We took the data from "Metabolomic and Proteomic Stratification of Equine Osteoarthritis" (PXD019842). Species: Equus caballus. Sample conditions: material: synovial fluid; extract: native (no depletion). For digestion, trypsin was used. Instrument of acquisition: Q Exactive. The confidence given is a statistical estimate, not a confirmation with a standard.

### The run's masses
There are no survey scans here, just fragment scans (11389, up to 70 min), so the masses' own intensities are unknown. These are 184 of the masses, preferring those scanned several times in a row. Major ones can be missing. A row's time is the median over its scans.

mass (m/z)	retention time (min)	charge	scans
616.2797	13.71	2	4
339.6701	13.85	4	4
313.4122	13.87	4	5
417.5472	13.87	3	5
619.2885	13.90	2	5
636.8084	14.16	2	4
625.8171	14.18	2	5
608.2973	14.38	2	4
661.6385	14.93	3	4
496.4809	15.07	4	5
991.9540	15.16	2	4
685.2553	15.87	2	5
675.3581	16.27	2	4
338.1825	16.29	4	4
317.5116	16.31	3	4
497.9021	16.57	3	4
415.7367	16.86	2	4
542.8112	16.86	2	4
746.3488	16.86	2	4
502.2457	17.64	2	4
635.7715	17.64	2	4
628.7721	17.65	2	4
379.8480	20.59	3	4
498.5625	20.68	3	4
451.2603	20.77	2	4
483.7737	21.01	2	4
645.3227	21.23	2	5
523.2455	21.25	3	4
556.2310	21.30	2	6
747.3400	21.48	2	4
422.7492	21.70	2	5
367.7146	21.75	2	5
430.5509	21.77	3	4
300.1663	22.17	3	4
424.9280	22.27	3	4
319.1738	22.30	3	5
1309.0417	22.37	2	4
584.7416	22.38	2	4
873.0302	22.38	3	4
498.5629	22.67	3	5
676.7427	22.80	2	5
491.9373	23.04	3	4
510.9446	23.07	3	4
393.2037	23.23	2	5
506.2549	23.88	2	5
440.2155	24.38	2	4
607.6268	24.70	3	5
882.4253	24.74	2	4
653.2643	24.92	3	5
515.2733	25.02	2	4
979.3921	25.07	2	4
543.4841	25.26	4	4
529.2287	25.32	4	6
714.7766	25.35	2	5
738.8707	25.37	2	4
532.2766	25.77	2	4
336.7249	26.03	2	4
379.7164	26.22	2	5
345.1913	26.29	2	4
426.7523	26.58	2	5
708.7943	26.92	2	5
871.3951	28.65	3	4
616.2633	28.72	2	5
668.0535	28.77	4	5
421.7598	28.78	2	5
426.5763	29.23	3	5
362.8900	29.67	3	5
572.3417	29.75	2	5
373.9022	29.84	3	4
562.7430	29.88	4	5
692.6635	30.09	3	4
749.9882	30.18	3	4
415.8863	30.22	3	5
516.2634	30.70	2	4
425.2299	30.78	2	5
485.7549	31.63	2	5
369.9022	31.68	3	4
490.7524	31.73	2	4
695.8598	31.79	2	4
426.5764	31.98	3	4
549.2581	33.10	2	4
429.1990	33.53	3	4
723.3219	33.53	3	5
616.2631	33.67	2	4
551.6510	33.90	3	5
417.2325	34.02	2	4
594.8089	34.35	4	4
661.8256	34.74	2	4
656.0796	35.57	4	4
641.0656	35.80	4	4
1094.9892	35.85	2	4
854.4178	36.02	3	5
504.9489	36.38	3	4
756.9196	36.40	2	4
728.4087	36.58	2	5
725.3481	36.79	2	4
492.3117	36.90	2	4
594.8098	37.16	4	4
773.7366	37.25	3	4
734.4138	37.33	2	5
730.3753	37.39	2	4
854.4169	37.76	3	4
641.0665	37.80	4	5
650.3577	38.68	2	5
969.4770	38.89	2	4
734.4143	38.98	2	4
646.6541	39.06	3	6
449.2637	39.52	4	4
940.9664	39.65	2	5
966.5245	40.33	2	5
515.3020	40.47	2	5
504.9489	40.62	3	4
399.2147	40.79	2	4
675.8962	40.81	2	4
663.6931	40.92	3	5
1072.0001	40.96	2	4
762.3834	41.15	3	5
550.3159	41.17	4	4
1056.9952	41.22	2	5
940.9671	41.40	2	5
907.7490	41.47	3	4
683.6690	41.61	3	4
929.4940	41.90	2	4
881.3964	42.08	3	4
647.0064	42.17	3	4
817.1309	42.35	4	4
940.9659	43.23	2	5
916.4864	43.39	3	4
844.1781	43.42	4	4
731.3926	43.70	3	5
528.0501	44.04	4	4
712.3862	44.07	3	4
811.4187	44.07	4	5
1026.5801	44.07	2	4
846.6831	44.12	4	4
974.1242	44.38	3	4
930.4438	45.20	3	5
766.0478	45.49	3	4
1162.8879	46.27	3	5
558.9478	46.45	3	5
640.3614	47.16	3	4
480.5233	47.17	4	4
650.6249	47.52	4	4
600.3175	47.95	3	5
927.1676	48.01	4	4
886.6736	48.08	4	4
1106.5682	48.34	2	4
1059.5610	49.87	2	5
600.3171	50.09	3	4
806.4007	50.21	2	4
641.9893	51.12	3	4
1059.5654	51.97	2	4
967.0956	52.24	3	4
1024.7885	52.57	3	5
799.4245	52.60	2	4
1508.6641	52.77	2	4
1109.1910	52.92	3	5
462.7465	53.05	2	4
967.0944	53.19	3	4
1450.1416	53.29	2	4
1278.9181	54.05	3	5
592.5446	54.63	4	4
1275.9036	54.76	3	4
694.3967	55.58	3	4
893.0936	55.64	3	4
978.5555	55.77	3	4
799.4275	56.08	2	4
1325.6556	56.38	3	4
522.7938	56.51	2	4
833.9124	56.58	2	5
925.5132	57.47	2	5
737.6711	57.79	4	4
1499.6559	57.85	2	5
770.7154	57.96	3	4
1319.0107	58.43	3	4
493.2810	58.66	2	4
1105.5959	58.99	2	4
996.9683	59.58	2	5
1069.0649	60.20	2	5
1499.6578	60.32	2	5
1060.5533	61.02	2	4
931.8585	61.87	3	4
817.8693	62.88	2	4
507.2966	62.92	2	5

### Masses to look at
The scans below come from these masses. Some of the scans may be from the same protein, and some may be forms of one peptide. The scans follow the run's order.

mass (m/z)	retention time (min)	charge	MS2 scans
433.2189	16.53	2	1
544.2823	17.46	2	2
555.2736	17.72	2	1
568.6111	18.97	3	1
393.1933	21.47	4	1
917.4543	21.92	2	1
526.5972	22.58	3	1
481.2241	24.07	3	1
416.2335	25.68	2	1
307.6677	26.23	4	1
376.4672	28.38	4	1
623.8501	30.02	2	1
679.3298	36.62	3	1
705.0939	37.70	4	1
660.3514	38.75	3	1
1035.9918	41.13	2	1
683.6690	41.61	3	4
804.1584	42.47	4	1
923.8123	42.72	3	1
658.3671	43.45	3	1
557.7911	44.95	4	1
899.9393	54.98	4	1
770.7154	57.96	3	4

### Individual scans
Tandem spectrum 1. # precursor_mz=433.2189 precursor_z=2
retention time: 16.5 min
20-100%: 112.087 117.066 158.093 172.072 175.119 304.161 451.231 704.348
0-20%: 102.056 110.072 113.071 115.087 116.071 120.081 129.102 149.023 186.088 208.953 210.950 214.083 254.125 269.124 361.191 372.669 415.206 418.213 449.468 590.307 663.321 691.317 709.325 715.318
Fragment annotation:
y1 +R	175.12
y2 +E	304.16
y3 +F	451.23
b2 +(cam)-GG	172.07
b4 +SR	415.21
b6 +FE	691.32
y1-NH3	158.09
y4-NH3	590.31
a6	663.32
imm(E)	102.06
imm(R-NH3)	112.09
imm(F)	120.08
Candidate: (cam)-GGSRFER
Certainty: weak
Other possibilities: none in contention
From: Immunoglobulin like domain containing receptor 2 (ILDR2, A0A9L0RE73), if the peptide is right

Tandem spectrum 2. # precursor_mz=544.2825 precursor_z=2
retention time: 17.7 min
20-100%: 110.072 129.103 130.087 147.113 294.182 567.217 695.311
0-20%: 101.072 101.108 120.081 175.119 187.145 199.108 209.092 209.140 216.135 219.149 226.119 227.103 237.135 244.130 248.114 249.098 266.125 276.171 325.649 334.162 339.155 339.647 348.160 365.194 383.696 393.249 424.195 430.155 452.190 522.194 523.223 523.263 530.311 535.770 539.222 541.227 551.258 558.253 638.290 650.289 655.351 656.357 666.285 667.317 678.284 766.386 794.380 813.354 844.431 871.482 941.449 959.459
Fragment annotation:
y1 +K	147.11
y2 +F	294.18
y3 +V	393.25
y4 +H	530.31
y7 +GEQ	844.43
y8 +D	959.46
b2 +KD	244.13
b5 +GEQ	558.25
b6 +H	695.31
b6 2+	348.16
b7 +V	794.38
b8 +F	941.45
y1-H2O	129.10
y1-NH3	130.09
y2-H2O	276.17
b2-H2O	226.12
b2-NH3	227.10
b5-NH3	541.23
b6-NH3	678.28
b6-H2O 2+	339.16
b6-NH3 2+	339.65
a1	101.11
a2	216.14
a6	667.32
a7	766.39
parent-NH3 2+	535.77
HV-CO internal	209.14
HV internal	237.14
QH internal	266.13
QHV internal	365.19
DGEQ internal	430.16
GEQH internal	452.19
imm(Q)	101.07
imm(H)	110.07
imm(F)	120.08
Candidate: KDGEQHVFK
Certainty: very strong
Other possibilities: none in contention
From: Complement factor B (CFB, A0A3Q2IDD2)

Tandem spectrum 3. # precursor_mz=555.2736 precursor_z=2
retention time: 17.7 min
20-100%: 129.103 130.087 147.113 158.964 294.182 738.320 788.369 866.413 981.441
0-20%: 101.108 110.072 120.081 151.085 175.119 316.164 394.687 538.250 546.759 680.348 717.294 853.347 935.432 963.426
Compared with scan 2, this peptide measures about 21.98 Da heavier. The peaks in common include that scan's y1 and y2. Shifted by that mass: that scan's b6 to 717.29, b8 to 963.43, y7 to 866.41, y8 to 981.44.
Fragment annotation:
y1 +K	147.11
y2 +F	294.18
y7	866.41
y8 +D	981.44
b6	717.29
b8 +VF	963.43
y1-H2O	129.10
y1-NH3	130.09
a1	101.11
a8	935.43
parent-NH3 2+	546.76
imm(H)	110.07
imm(F)	120.08
Candidate: KDGEQHVFK, carrying a sodium ion in place of a proton (+21.982 Da) at an undetermined site
Certainty: strong
Other possibilities: none in contention
From: Complement factor B (CFB, A0A3Q2IDD2)

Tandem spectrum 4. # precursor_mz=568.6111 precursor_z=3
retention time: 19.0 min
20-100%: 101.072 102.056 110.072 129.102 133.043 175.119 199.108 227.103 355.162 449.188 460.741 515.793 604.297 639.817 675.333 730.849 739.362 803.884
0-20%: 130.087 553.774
Fragment annotation:
y1 +R	175.12
y8 2+	460.74
y10 2+ +GE	553.77
y11 2+ +T	604.30
y12 2+ +A	639.82
y13 2+ +A	675.33
y14 2+ +Q	739.36
y15 2+ +E	803.88
b2 +PE	227.10
b3 +Q	355.16
y14-NH3 2+	730.85
a2	199.11
imm(Q)	101.07
imm(E)	102.06
imm(C(cam))	133.04
Candidate: PEQAATGEC(cam)TATVGRR
Certainty: very strong
Other possibilities: none in contention
From: Thiol proteinase inhibitor (KNG1, F7C0D9)

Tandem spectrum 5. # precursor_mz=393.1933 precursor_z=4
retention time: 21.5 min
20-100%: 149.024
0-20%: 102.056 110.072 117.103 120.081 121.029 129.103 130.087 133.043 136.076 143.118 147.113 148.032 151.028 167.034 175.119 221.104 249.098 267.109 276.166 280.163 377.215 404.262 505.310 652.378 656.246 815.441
Fragment annotation:
y1 +K	147.11
y3 +TR	404.26
y4 +T	505.31
y5 +F	652.38
y6 +Y	815.44
y1-H2O	129.10
y1-NH3	130.09
imm(E)	102.06
imm(H)	110.07
imm(F)	120.08
imm(C(cam))	133.04
imm(Y)	136.08
Candidate: VC(cam)TQHEYFTTRK
Certainty: strong
Other possibilities: none in contention
From: Alpha-2-macroglobulin (A2M, F6RI47)

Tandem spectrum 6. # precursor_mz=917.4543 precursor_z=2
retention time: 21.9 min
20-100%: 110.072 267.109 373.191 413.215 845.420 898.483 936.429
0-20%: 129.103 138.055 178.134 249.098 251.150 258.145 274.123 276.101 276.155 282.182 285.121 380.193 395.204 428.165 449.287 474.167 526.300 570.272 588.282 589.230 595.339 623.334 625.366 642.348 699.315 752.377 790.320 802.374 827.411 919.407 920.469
Fragment annotation: -
Candidate: unassigned

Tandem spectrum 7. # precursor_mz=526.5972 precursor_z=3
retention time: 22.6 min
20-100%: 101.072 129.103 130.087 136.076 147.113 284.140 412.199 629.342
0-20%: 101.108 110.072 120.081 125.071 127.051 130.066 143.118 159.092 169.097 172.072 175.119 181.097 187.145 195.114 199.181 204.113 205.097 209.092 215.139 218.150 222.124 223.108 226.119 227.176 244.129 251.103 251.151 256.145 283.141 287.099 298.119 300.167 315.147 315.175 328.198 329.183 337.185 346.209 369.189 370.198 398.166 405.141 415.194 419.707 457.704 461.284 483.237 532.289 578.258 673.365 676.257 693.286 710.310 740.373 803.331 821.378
Fragment annotation:
y1 +K	147.11
y2 +A	218.15
y3 +Q	346.21
y4 +W	532.29
y5 +P	629.34
y5 2+	315.18
b3 +KGN	300.17
b4 +D	415.19
b5 +Y	578.26
b6 +D	693.29
b7 +K	821.38
y1-H2O	129.10
y1-NH3	130.09
y3-H2O	328.20
y3-NH3	329.18
y6-NH3	740.37
b2-NH3	169.10
b3-NH3	283.14
b4-NH3	398.17
b6-NH3	676.26
a1	101.11
GND internal	287.10
QPW internal	412.20
PWQA internal	483.24
imm(Q)	101.07
imm(Y)	136.08
imm(W)	159.09
Candidate: KGNDYDKQPWQAK
Certainty: very strong
Other possibilities: none in contention
From: Complement factor B (CFB, A0A3Q2IDD2)

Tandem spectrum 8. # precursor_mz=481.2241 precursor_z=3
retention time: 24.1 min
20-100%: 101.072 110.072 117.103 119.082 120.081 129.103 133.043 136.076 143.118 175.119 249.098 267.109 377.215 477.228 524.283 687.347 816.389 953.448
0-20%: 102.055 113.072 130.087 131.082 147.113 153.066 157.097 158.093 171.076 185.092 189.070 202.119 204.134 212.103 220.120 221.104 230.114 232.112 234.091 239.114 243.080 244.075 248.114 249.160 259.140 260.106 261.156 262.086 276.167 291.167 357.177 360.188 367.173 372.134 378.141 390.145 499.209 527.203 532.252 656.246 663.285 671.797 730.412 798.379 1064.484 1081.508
Relative to scan 5, the neutral mass is about 128.09 Da lighter. Moved by the same mass: scan 5's y3 to 276.17 (y2 here), y4 to 377.22 (y3 here), y5 to 524.28 (y4 here), y6 to 687.35 (y5 here).
Fragment annotation:
y1 +R	175.12
y2 +T	276.17
y3 +T	377.22
y4 +F	524.28
y5 +Y	687.35
y6 +E	816.39
y7 +H	953.45
y7 2+	477.23
y8 +Q	1081.51
y10 2+ +C(cam)T	671.80
b2 +VC(cam)	260.11
y1-NH3	158.09
y2-NH3	259.14
y3-NH3	360.19
y6-H2O	798.38
y8-NH3	1064.48
y8-H2O 2+	532.25
y10-NH3 2+	663.29
a2	232.11
TQ-CO internal	202.12
TQ-H2O internal	212.10
TQ internal	230.11
C(cam)T-CO internal	234.09
HE-CO internal	239.11
C(cam)T-H2O internal	244.08
HE-H2O internal	249.10
C(cam)T internal	262.09
HE internal	267.11
TQH internal	367.17
C(cam)TQ-H2O internal	372.13
C(cam)TQ internal	390.15
C(cam)TQH internal	527.20
imm(Q)	101.07
imm(E)	102.06
imm(H)	110.07
imm(F)	120.08
imm(C(cam))	133.04
imm(Y)	136.08
Candidate: VC(cam)TQHEYFTTR
Certainty: very strong
Other possibilities: none in contention
From: Alpha-2-macroglobulin (A2M, F6RI47)

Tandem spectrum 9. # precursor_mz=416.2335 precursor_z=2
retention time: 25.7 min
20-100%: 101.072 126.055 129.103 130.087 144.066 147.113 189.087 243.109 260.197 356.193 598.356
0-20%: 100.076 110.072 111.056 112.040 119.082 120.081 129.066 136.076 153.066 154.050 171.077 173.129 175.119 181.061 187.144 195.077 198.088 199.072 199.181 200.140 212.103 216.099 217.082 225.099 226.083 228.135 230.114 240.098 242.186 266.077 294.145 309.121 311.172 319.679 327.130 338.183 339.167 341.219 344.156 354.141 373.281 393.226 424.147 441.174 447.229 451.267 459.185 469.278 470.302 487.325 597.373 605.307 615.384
Fragment annotation:
y1 +K	147.11
y2 +L	260.20
y3 +L	373.28
y4 +N	487.33
y5 +Q	615.38
b2 +DT	217.08
b4 +QN	459.19
y1-H2O	129.10
y1-NH3	130.09
y2-H2O	242.19
y4-NH3	470.30
y5-NH3	598.36
b2-H2O	199.07
b3-H2O	327.13
b4-H2O	441.17
a2	189.09
NLL internal	341.22
TQN internal	344.16
QNL internal	356.19
QNLL internal	469.28
imm(Q)	101.07
Candidate: DTQNLLK
Certainty: very strong
Other possibilities: none in contention
From: Alpha-2-macroglobulin (A2M, F6RI47)

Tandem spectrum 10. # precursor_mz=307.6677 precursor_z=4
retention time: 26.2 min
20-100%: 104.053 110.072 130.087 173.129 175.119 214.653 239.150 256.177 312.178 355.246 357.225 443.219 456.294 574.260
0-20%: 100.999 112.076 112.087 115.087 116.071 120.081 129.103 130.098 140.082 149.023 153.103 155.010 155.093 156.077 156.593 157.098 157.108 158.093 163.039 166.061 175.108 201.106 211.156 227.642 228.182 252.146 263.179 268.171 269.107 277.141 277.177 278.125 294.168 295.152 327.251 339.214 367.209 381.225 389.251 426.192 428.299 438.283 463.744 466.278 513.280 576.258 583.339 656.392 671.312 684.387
Fragment annotation:
y1 +R	175.12
y2 +H	312.18
y2 2+	156.59
y3 +M	443.22
y4 +M	574.26
y5 +P	671.31
y7 2+ +RV	463.74
y8 2+ +V	513.28
y1-H2O	157.11
y1-NH3	158.09
y2-H2O	294.17
y2-NH3	295.15
y3-NH3	426.19
a2	175.11
VR-CO internal	228.18
VR internal	256.18
MH internal	269.11
TVR-H2O internal	339.21
VRV internal	355.25
TVR internal	357.23
TVRV internal	456.29
imm(M)	104.05
imm(H)	110.07
imm(R-NH3)	112.09
Candidate: TTVRVPMMHR
Certainty: very strong
Other possibilities: none in contention
From: Serpin family A member 1 (SERPINA1, A0A5F5PRE7)

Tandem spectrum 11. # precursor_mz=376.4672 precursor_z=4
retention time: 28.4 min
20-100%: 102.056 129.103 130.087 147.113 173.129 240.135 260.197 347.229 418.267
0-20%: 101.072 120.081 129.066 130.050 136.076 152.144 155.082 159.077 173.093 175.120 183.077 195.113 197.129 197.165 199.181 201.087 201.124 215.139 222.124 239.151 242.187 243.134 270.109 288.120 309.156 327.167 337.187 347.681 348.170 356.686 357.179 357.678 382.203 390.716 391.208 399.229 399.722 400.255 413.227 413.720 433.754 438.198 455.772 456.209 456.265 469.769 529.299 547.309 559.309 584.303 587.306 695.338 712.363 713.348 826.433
Fragment annotation:
y1 +K	147.11
y2 +L	260.20
y3 +S	347.23
y4 +A	418.27
y5 +E	547.31
y1-H2O	129.10
y1-NH3	130.09
y2-H2O	242.19
y4-H2O	400.26
y4-NH3 2+	201.12
y5-H2O	529.30
b2-H2O	239.15
b2-NH3	240.14
b3-NH3	327.17
b4-NH3	456.21
b5-NH3	584.30
b6-H2O	712.36
b6-NH3	713.35
b6-H2O 2+	356.69
b6-NH3 2+	357.18
b7-NH3	826.43
b7-H2O 2+	413.23
b7-NH3 2+	413.72
b8-H2O 2+	469.77
a1	101.07
AS internal	159.08
EA-CO internal	173.09
EA-H2O internal	183.08
EA internal	201.09
EL-CO internal	215.14
EL internal	243.13
EAS-H2O internal	270.11
EAS internal	288.12
imm(E)	102.06
Candidate: QKSEKELLEASLK
Certainty: strong
Other possibilities: none in contention
From: Carboxylic ester hydrolase (LOC100050685, A0A9L0SFT5)

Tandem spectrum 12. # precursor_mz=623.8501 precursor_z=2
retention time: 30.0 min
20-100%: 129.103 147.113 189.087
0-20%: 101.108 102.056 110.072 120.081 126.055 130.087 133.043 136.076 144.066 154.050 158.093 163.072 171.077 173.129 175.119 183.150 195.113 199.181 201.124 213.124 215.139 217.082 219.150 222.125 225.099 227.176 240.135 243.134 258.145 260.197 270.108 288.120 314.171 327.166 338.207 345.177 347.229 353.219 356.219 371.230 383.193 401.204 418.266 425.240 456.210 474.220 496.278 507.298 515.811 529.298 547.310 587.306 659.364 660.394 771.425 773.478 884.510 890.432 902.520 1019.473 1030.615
Against scan 11, this peptide measures about 256.15 Da lighter. The peaks in common include scan 11's y1, y2, y3, y4 and y5.
Fragment annotation:
y1 +K	147.11
y2 +L	260.20
y3 +S	347.23
y4 +A	418.27
y5 +E	547.31
y6 +L	660.39
y7 +L	773.48
y8 +E	902.52
y9 +K	1030.62
y9 2+	515.81
b2 +SE	217.08
b3 +K	345.18
b4 +E	474.22
b5 +L	587.31
y1-H2O	129.10
y1-NH3	130.09
y5-H2O	529.30
y8-H2O	884.51
y9-NH3 2+	507.30
b3-H2O	327.17
b4-H2O	456.21
a2	189.09
EAS-H2O internal	270.11
EAS internal	288.12
LEA internal	314.17
ELL-H2O internal	338.21
KEL-H2O internal	353.22
ELL internal	356.22
KEL internal	371.23
LEAS internal	401.20
imm(K)	101.11
imm(E)	102.06
Candidate: SEKELLEASLK
Certainty: very strong
Other possibilities: none in contention
From: Carboxylic ester hydrolase (LOC100050685, A0A9L0SFT5)

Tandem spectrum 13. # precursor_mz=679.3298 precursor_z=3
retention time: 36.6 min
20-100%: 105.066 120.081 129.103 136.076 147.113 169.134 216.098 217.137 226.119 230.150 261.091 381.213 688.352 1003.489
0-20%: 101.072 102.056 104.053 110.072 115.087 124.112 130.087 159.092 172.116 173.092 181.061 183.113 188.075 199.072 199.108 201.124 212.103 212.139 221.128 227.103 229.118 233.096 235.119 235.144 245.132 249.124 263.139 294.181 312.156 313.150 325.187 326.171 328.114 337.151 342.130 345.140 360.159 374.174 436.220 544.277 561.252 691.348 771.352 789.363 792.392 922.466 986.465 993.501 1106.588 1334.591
Fragment annotation:
y1 +K	147.11
y2 +F	294.18
y3 +S	381.21
y4 +Y	544.28
y5 +F	691.35
y6 +T	792.39
y8 +PN	1003.49
y11 +TDD	1334.59
b2 +IM	245.13
b3 +E	374.17
y1-H2O	129.10
y1-NH3	130.09
y8-NH3	986.47
a2	217.14
PNT internal	313.15
DDP internal	328.11
MEV internal	360.16
imm(E)	102.06
imm(M)	104.05
imm(F)	120.08
imm(Y)	136.08
Candidate: IMEVTKTDDPNTFYSFK
Certainty: very strong
Other possibilities: none in contention
From: Thiol proteinase inhibitor (KNG1, F7C0D9)

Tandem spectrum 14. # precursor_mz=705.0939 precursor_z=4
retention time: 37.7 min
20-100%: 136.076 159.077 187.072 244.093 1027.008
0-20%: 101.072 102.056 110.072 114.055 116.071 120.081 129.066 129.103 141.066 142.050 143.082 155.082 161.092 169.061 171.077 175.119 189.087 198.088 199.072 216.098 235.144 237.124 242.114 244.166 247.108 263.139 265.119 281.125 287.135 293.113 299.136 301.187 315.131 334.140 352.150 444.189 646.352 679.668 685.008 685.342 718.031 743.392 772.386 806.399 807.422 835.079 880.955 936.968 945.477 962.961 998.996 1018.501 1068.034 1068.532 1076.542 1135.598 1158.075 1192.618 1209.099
Fragment annotation:
y2 +PK	244.17
y10	1135.60
y11 2+ +R	646.35
y12 2+ +H(cam)	743.39
y13 2+ +Q	807.42
y14 2+ +F	880.96
y15 2+ +E	945.48
y16 2+ +Y	1027.01
y16 3+	685.01
y17 2+ +V	1076.54
y17 3+	718.03
y18 2+ +Y	1158.08
y18 3+	772.39
y20 3+ +ST	835.08
b2 +DA	187.07
b3 +G	244.09
b4 +A	315.13
y1-H2O	129.10
y15-NH3 2+	936.97
y16-NH3 2+	1018.50
y17-NH3 2+	1068.03
b2-H2O	169.06
a2	159.08
a3	216.10
a4	287.14
AG internal	129.07
ST-CO internal	161.09
ST-H2O internal	171.08
ST internal	189.09
YV-CO internal	235.14
TY-CO internal	237.12
TY-H2O internal	247.11
YV internal	263.14
TY internal	265.12
YE internal	293.11
STY-H2O internal	334.14
STY internal	352.15
imm(Q)	101.07
imm(E)	102.06
imm(H)	110.07
imm(F)	120.08
imm(Y)	136.08
y16 3+ 13C	685.34
y17-NH3 2+ 13C	1068.53
Candidate: DAGASTYVYEFQH(cam)RPSFSSVMRPK
Certainty: moderate
Other possibilities: none in contention
From: Carboxylic ester hydrolase (LOC100050685, A0A9L0SFT5), if the peptide is right

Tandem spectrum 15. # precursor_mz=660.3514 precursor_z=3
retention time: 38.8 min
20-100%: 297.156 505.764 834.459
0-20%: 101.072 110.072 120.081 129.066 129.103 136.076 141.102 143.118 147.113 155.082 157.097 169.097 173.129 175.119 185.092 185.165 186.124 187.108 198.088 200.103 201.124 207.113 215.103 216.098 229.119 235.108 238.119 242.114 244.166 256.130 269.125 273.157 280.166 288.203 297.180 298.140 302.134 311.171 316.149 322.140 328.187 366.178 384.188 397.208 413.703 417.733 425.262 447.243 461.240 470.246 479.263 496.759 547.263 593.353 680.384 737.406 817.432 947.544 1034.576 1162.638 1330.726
Fragment annotation:
y1 +R	175.12
y2 +L	288.20
y3 +H	425.26
y5 +PA	593.35
y5 2+	297.18
y6 +S	680.38
y7 +G	737.41
y8 +P	834.46
y8 2+	417.73
y9 +L	947.54
y10 +S	1034.58
y11 +Q	1162.64
y13 +PA	1330.73
b2 +VD	215.10
b3 +L	328.19
y8-NH3	817.43
b4-H2O	397.21
a2	187.11
PA-CO internal	141.10
PG internal	155.08
SP-CO internal	157.10
PA internal	169.10
LS-CO internal	173.13
SP internal	185.09
QS-H2O internal	198.09
AQ internal	200.10
LS internal	201.12
SF-CO internal	207.11
QS internal	216.10
DL internal	229.12
SF internal	235.11
SPA-H2O internal	238.12
PGS internal	242.11
SPA internal	256.13
PAQ internal	297.16
DLS-H2O internal	298.14
DLS internal	316.15
SFS internal	322.14
SPAQ internal	384.19
PGSPAH internal	547.26
imm(Q)	101.07
imm(H)	110.07
imm(F)	120.08
Candidate: VDLSFSPAQSLPGSPAHLR
Certainty: very strong
Other possibilities: none in contention
From: Alpha-2-macroglobulin (A2M, F6RI47)

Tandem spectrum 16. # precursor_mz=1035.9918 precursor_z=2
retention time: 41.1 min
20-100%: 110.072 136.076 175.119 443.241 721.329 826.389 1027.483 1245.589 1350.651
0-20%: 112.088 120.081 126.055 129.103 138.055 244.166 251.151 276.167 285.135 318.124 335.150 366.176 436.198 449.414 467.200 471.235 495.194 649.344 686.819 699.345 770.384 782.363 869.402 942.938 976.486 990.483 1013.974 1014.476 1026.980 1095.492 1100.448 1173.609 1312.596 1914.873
Fragment annotation:
y1 +R	175.12
y2 +C(cam)	335.15
y3 +T	436.20
y7	826.39
y10 +PGD	1095.49
y13 +ALA	1350.65
y16 2+ +HLD(na)	869.40
y17 2+ +F	942.94
b4	471.24
b6 +LD(na)	721.33
b9 +ALA	976.49
b12 +PGD	1245.59
y2-NH3	318.12
a4	443.24
parent-H2O 2+	1026.98
parent-NH3 2+	1027.48
HL internal	251.15
FH internal	285.14
imm(H)	110.07
imm(R-NH3)	112.09
imm(F)	120.08
imm(Y)	136.08
Candidate: VSFHLDALAPGDGGLYTC(cam)R with a sodium ion in place of a proton (+21.982 Da) (unlocalised)
Certainty: strong
Other possibilities: none in contention
From: Alpha-1-B glycoprotein (A1BG, F6VJR6)

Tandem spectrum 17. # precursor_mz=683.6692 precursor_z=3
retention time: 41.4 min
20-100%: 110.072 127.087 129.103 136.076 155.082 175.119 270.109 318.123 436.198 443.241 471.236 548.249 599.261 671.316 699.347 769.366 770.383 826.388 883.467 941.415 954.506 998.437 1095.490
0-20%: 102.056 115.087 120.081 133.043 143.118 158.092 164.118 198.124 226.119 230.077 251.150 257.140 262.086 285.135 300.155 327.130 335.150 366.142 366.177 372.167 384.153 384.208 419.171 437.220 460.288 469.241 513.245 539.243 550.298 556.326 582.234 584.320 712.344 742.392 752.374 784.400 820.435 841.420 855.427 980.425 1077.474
Relative to scan 16, the neutral mass is about 21.98 Da lighter. Recurring here: scan 16's b4, y1, y2, y3, y7 and y10. Shifted by that mass: scan 16's b6 to 699.35, b9 to 954.51.
Fragment annotation:
y1 +R	175.12
y2 +C(cam)	335.15
y3 +T	436.20
y4 +Y	599.26
y5 +L	712.34
y6 +G	769.37
y7 +G	826.39
y8 +D	941.42
y9 +G	998.44
y10 +P	1095.49
y10 2+	548.25
b4	471.24
b5 +L	584.32
b6 +D	699.35
b7 +A	770.38
b8 +L	883.47
b9 +A	954.51
y1-NH3	158.09
y2-NH3	318.12
y3-NH3	419.17
y4-NH3	582.23
y9-H2O	980.43
y10-H2O	1077.47
y10-H2O 2+	539.24
b7-H2O	752.37
a4	443.24
a5	556.33
a7	742.39
PG-CO internal	127.09
PG internal	155.08
APG internal	226.12
GDG internal	230.08
HL internal	251.15
FH-CO internal	257.14
TC(cam) internal	262.09
PGD internal	270.11
FH internal	285.14
LDA internal	300.16
PGDG internal	327.13
HLD internal	366.18
SFH internal	372.17
PGDGG internal	384.15
FHLD internal	513.25
imm(H)	110.07
imm(F)	120.08
imm(C(cam))	133.04
imm(Y)	136.08
Candidate: VSFHLDALAPGDGGLYTC(cam)R
Certainty: very strong
Other possibilities: none in contention
From: Alpha-1-B glycoprotein (A1BG, F6VJR6)

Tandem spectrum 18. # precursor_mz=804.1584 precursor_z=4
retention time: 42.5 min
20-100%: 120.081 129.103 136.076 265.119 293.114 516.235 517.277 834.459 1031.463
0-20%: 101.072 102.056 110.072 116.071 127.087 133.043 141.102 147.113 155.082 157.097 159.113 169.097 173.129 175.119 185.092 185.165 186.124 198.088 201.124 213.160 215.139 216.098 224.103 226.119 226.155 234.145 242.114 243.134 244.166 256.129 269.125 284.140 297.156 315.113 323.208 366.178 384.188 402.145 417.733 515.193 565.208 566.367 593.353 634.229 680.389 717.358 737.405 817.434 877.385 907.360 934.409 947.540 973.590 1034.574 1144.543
Relative to scan 15, this peptide measures about 1234.57 Da heavier. Shared peaks include scan 15's y1, y5, y6, y7, y8, y8 2+, y9 and y10.
Fragment annotation:
y1 +R	175.12
y5	593.35
y6 +S	680.39
y7 +G	737.41
y8 +P	834.46
y8 2+	417.73
y9 +L	947.54
y10 +S	1034.57
b2 +YE	293.11
y8-NH3	817.43
a2	265.12
PGS-H2O internal	224.10
PGS internal	242.11
SPA internal	256.13
PAQ internal	297.16
SPAQ internal	384.19
imm(Q)	101.07
imm(E)	102.06
imm(H)	110.07
imm(F)	120.08
imm(C(cam))	133.04
imm(Y)	136.08
Candidate: YEIENC(cam)LANKVDLSFSPAQSLPGSPAHLR
Certainty: strong
Other possibilities: none in contention
From: Alpha-2-macroglobulin (A2M, F6RI47)

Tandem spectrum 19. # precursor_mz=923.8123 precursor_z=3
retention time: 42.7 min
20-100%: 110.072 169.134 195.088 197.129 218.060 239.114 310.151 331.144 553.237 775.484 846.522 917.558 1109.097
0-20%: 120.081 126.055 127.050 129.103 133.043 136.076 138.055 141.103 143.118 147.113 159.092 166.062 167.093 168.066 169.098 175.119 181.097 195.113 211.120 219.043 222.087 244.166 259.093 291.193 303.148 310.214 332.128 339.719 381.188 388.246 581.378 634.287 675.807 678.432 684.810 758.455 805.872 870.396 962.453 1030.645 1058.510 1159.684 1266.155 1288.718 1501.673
Fragment annotation: -
Candidate: unknown

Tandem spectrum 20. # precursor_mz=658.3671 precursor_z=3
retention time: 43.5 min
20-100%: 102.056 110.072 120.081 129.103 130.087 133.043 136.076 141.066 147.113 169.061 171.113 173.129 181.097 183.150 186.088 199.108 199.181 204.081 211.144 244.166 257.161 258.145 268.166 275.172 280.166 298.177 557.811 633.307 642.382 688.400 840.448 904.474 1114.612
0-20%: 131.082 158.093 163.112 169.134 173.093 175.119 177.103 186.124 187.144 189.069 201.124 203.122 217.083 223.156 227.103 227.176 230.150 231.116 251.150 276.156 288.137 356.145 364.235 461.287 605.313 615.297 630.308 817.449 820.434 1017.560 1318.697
Fragment annotation:
y1 +K	147.11
y2 +Q	275.17
y6	688.40
y7 +E	817.45
y8 +S	904.47
y9 +L	1017.56
y10 +P	1114.61
y10 2+	557.81
y12 +GF	1318.70
b2 +IL	227.18
y1-H2O	129.10
y1-NH3	130.09
y2-H2O	257.16
y2-NH3	258.15
a2	199.18
PTV-H2O internal	280.17
VMG internal	288.14
PTV internal	298.18
PTVMGF internal	633.31
imm(E)	102.06
imm(F)	120.08
Candidate: ILPTVMGFPLSEGKLDQK
Certainty: very strong
Other possibilities: none in contention
From: Carboxylic ester hydrolase (LOC100050685, A0A9L0SFT5)

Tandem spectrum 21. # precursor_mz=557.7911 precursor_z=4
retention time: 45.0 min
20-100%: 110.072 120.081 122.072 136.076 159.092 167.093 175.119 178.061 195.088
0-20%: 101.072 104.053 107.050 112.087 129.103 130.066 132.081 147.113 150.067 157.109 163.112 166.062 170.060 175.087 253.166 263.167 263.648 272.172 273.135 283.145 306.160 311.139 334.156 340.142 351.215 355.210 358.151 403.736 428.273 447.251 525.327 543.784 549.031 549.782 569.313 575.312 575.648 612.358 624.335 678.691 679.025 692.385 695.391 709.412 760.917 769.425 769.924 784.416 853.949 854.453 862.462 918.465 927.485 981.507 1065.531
Fragment annotation:
y1 +R	175.12
y3 +PR	428.27
y4 +P	525.33
y4 2+	263.17
y5 +S	612.36
y6 +P	709.41
y6 2+	355.21
y7 2+ +P	403.74
y8 2+ +S	447.25
y10 2+ +PF	569.31
y13 2+ +MLR	769.43
y14 2+ +W	862.46
y14 3+	575.31
y15 3+ +F	624.34
y16 3+ +Y	678.69
b2 +GH	195.09
b3 +Y	358.15
y1-H2O	157.11
y6-NH3	692.39
y12-NH3 2+	695.39
y13-NH3 2+	760.92
y14-NH3 2+	853.95
y15-NH3 2+	927.49
b3-H2O	340.14
a2	167.09
YF-CO internal	283.15
FW-CO internal	306.16
YF internal	311.14
FW internal	334.16
PPR internal	351.22
imm(M)	104.05
imm(H)	110.07
imm(R-NH3)	112.09
imm(F)	120.08
imm(Y)	136.08
imm(W)	159.09
y14 3+ 13C	575.65
y16 3+ 13C	679.03
y13 2+ 13C	769.92
y14-NH3 2+ 13C	854.45
Candidate: GHYFWMLRPFSPPSPPRR
Certainty: very strong
Other possibilities: none in contention
From: SMB domain-containing protein (F6VTD3)

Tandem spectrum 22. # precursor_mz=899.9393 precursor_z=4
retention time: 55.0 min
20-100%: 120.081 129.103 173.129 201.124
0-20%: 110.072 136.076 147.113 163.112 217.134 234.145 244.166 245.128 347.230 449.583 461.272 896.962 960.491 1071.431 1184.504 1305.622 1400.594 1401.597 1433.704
Fragment annotation:
y1 +K	147.11
y2 +S	234.15
y3 +L	347.23
y4 +N	461.27
y12	1305.62
y13 +K	1433.70
b2 +TV	201.12
b9	1071.43
b10 +L	1184.50
y1-H2O	129.10
b12-H2O	1400.59
a2	173.13
PF-CO internal	217.13
PF internal	245.13
imm(H)	110.07
imm(F)	120.08
b12-H2O 13C	1401.60
Candidate: TVMWDHGDELFSLFGAPFLKEGASEEEINLSK
Certainty: strong
Other possibilities: none in contention
From: Carboxylic ester hydrolase (LOC100050685, A0A9L0SFT5)

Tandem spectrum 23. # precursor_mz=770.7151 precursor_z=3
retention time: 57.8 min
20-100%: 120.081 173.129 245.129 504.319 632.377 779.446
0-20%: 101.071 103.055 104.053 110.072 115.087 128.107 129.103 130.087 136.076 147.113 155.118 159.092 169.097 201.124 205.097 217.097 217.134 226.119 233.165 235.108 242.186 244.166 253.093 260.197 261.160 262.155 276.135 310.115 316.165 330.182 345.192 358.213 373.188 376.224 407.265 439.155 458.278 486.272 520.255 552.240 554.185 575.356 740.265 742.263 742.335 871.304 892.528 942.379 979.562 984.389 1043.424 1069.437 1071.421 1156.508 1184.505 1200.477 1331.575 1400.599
Against scan 22, this peptide measures about 1286.60 Da lighter. The peaks in common include that scan's b2, b9, b10 and y1.
Fragment annotation:
y1 +K	147.11
y2 +L	260.20
y3 +F	407.27
y4 +P	504.32
y5 +A	575.36
y6 +G	632.38
y7 +F	779.45
y8 +L	892.53
y9 +S	979.56
b2 +TV	201.12
b8	942.38
b9 +E	1071.42
b10 +L	1184.51
b11 +F	1331.58
y1-H2O	129.10
y1-NH3	130.09
y2-H2O	242.19
b12-H2O	1400.60
a2	173.13
a9	1043.42
a10	1156.51
AP internal	169.10
FG internal	205.10
FS-H2O internal	217.10
PF-CO internal	217.13
GAP internal	226.12
LF-CO internal	233.17
FS internal	235.11
PF internal	245.13
DH internal	253.09
LF internal	261.16
FGA internal	276.14
DHG internal	310.12
APF internal	316.17
PFL internal	358.21
FGAP internal	373.19
HGDE internal	439.16
imm(M)	104.05
imm(H)	110.07
imm(F)	120.08
imm(W)	159.09
Candidate: TVMWDHGDELFSLFGAPFLK
Certainty: very strong
Other possibilities: none in contention
From: Carboxylic ester hydrolase (LOC100050685, A0A9L0SFT5)

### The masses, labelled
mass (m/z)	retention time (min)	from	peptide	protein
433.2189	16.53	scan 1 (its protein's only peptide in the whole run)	(cam)-GGSRFER (uncertain)	ILDR2, if the peptide is right (rests on one peptide)
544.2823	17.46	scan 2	KDGEQHVFK	CFB
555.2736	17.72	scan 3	KDGEQHVFK with a sodium ion in place of a proton (+21.982 Da) (unlocalised)	CFB
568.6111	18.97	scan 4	PEQAATGEC(cam)TATVGRR	KNG1
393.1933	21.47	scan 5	VC(cam)TQHEYFTTRK	A2M
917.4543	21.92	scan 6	unknown	-
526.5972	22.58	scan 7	KGNDYDKQPWQAK	CFB
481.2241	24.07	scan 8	VC(cam)TQHEYFTTR	A2M
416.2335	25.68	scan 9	DTQNLLK	A2M
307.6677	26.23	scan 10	TTVRVPMMHR	SERPINA1
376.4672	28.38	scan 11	QKSEKELLEASLK	Carboxylic ester hydrolase (A0A9L0SFT5)
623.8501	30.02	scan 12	SEKELLEASLK	Carboxylic ester hydrolase (A0A9L0SFT5)
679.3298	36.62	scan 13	IMEVTKTDDPNTFYSFK	KNG1
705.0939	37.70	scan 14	DAGASTYVYEFQH(cam)RPSFSSVMRPK (uncertain)	Carboxylic ester hydrolase (A0A9L0SFT5), if the peptide is right
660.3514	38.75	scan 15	VDLSFSPAQSLPGSPAHLR	A2M
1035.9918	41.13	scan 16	VSFHLDALAPGDGGLYTC(cam)R + a sodium ion in place of a proton (+21.982 Da) (site open)	A1BG
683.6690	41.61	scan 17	VSFHLDALAPGDGGLYTC(cam)R	A1BG
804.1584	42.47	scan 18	YEIENC(cam)LANKVDLSFSPAQSLPGSPAHLR	A2M
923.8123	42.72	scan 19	unknown	-
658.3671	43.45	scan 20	ILPTVMGFPLSEGKLDQK	Carboxylic ester hydrolase (A0A9L0SFT5)
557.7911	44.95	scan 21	GHYFWMLRPFSPPSPPRR	SMB domain-containing protein (F6VTD3)
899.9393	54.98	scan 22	TVMWDHGDELFSLFGAPFLKEGASEEEINLSK	Carboxylic ester hydrolase (A0A9L0SFT5)
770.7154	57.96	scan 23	TVMWDHGDELFSLFGAPFLK	Carboxylic ester hydrolase (A0A9L0SFT5)

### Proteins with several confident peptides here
- Scans 2, 3 and 7: 2 peptides of Complement factor B (CFB, A0A3Q2IDD2). These scans cover residues 446-454 and 486-498 of its 768 residues.
- Scans 4 and 13: 2 peptides of Thiol proteinase inhibitor (KNG1, F7C0D9). These scans cover residues 58-74 and 98-113 of its 429 residues.
- Scans 5, 8, 9, 15 and 18: 5 peptides of Alpha-2-macroglobulin (A2M, F6RI47). These scans cover residues 558-586, 690-701 and 964-970 of its 1476 residues.
- Scans 11, 12, 20, 22 and 23: 5 peptides of Carboxylic ester hydrolase (LOC100050685, A0A9L0SFT5). These scans cover residues 288-300, 345-362 and 449-480 of its 550 residues. Scan 14 may belong here too.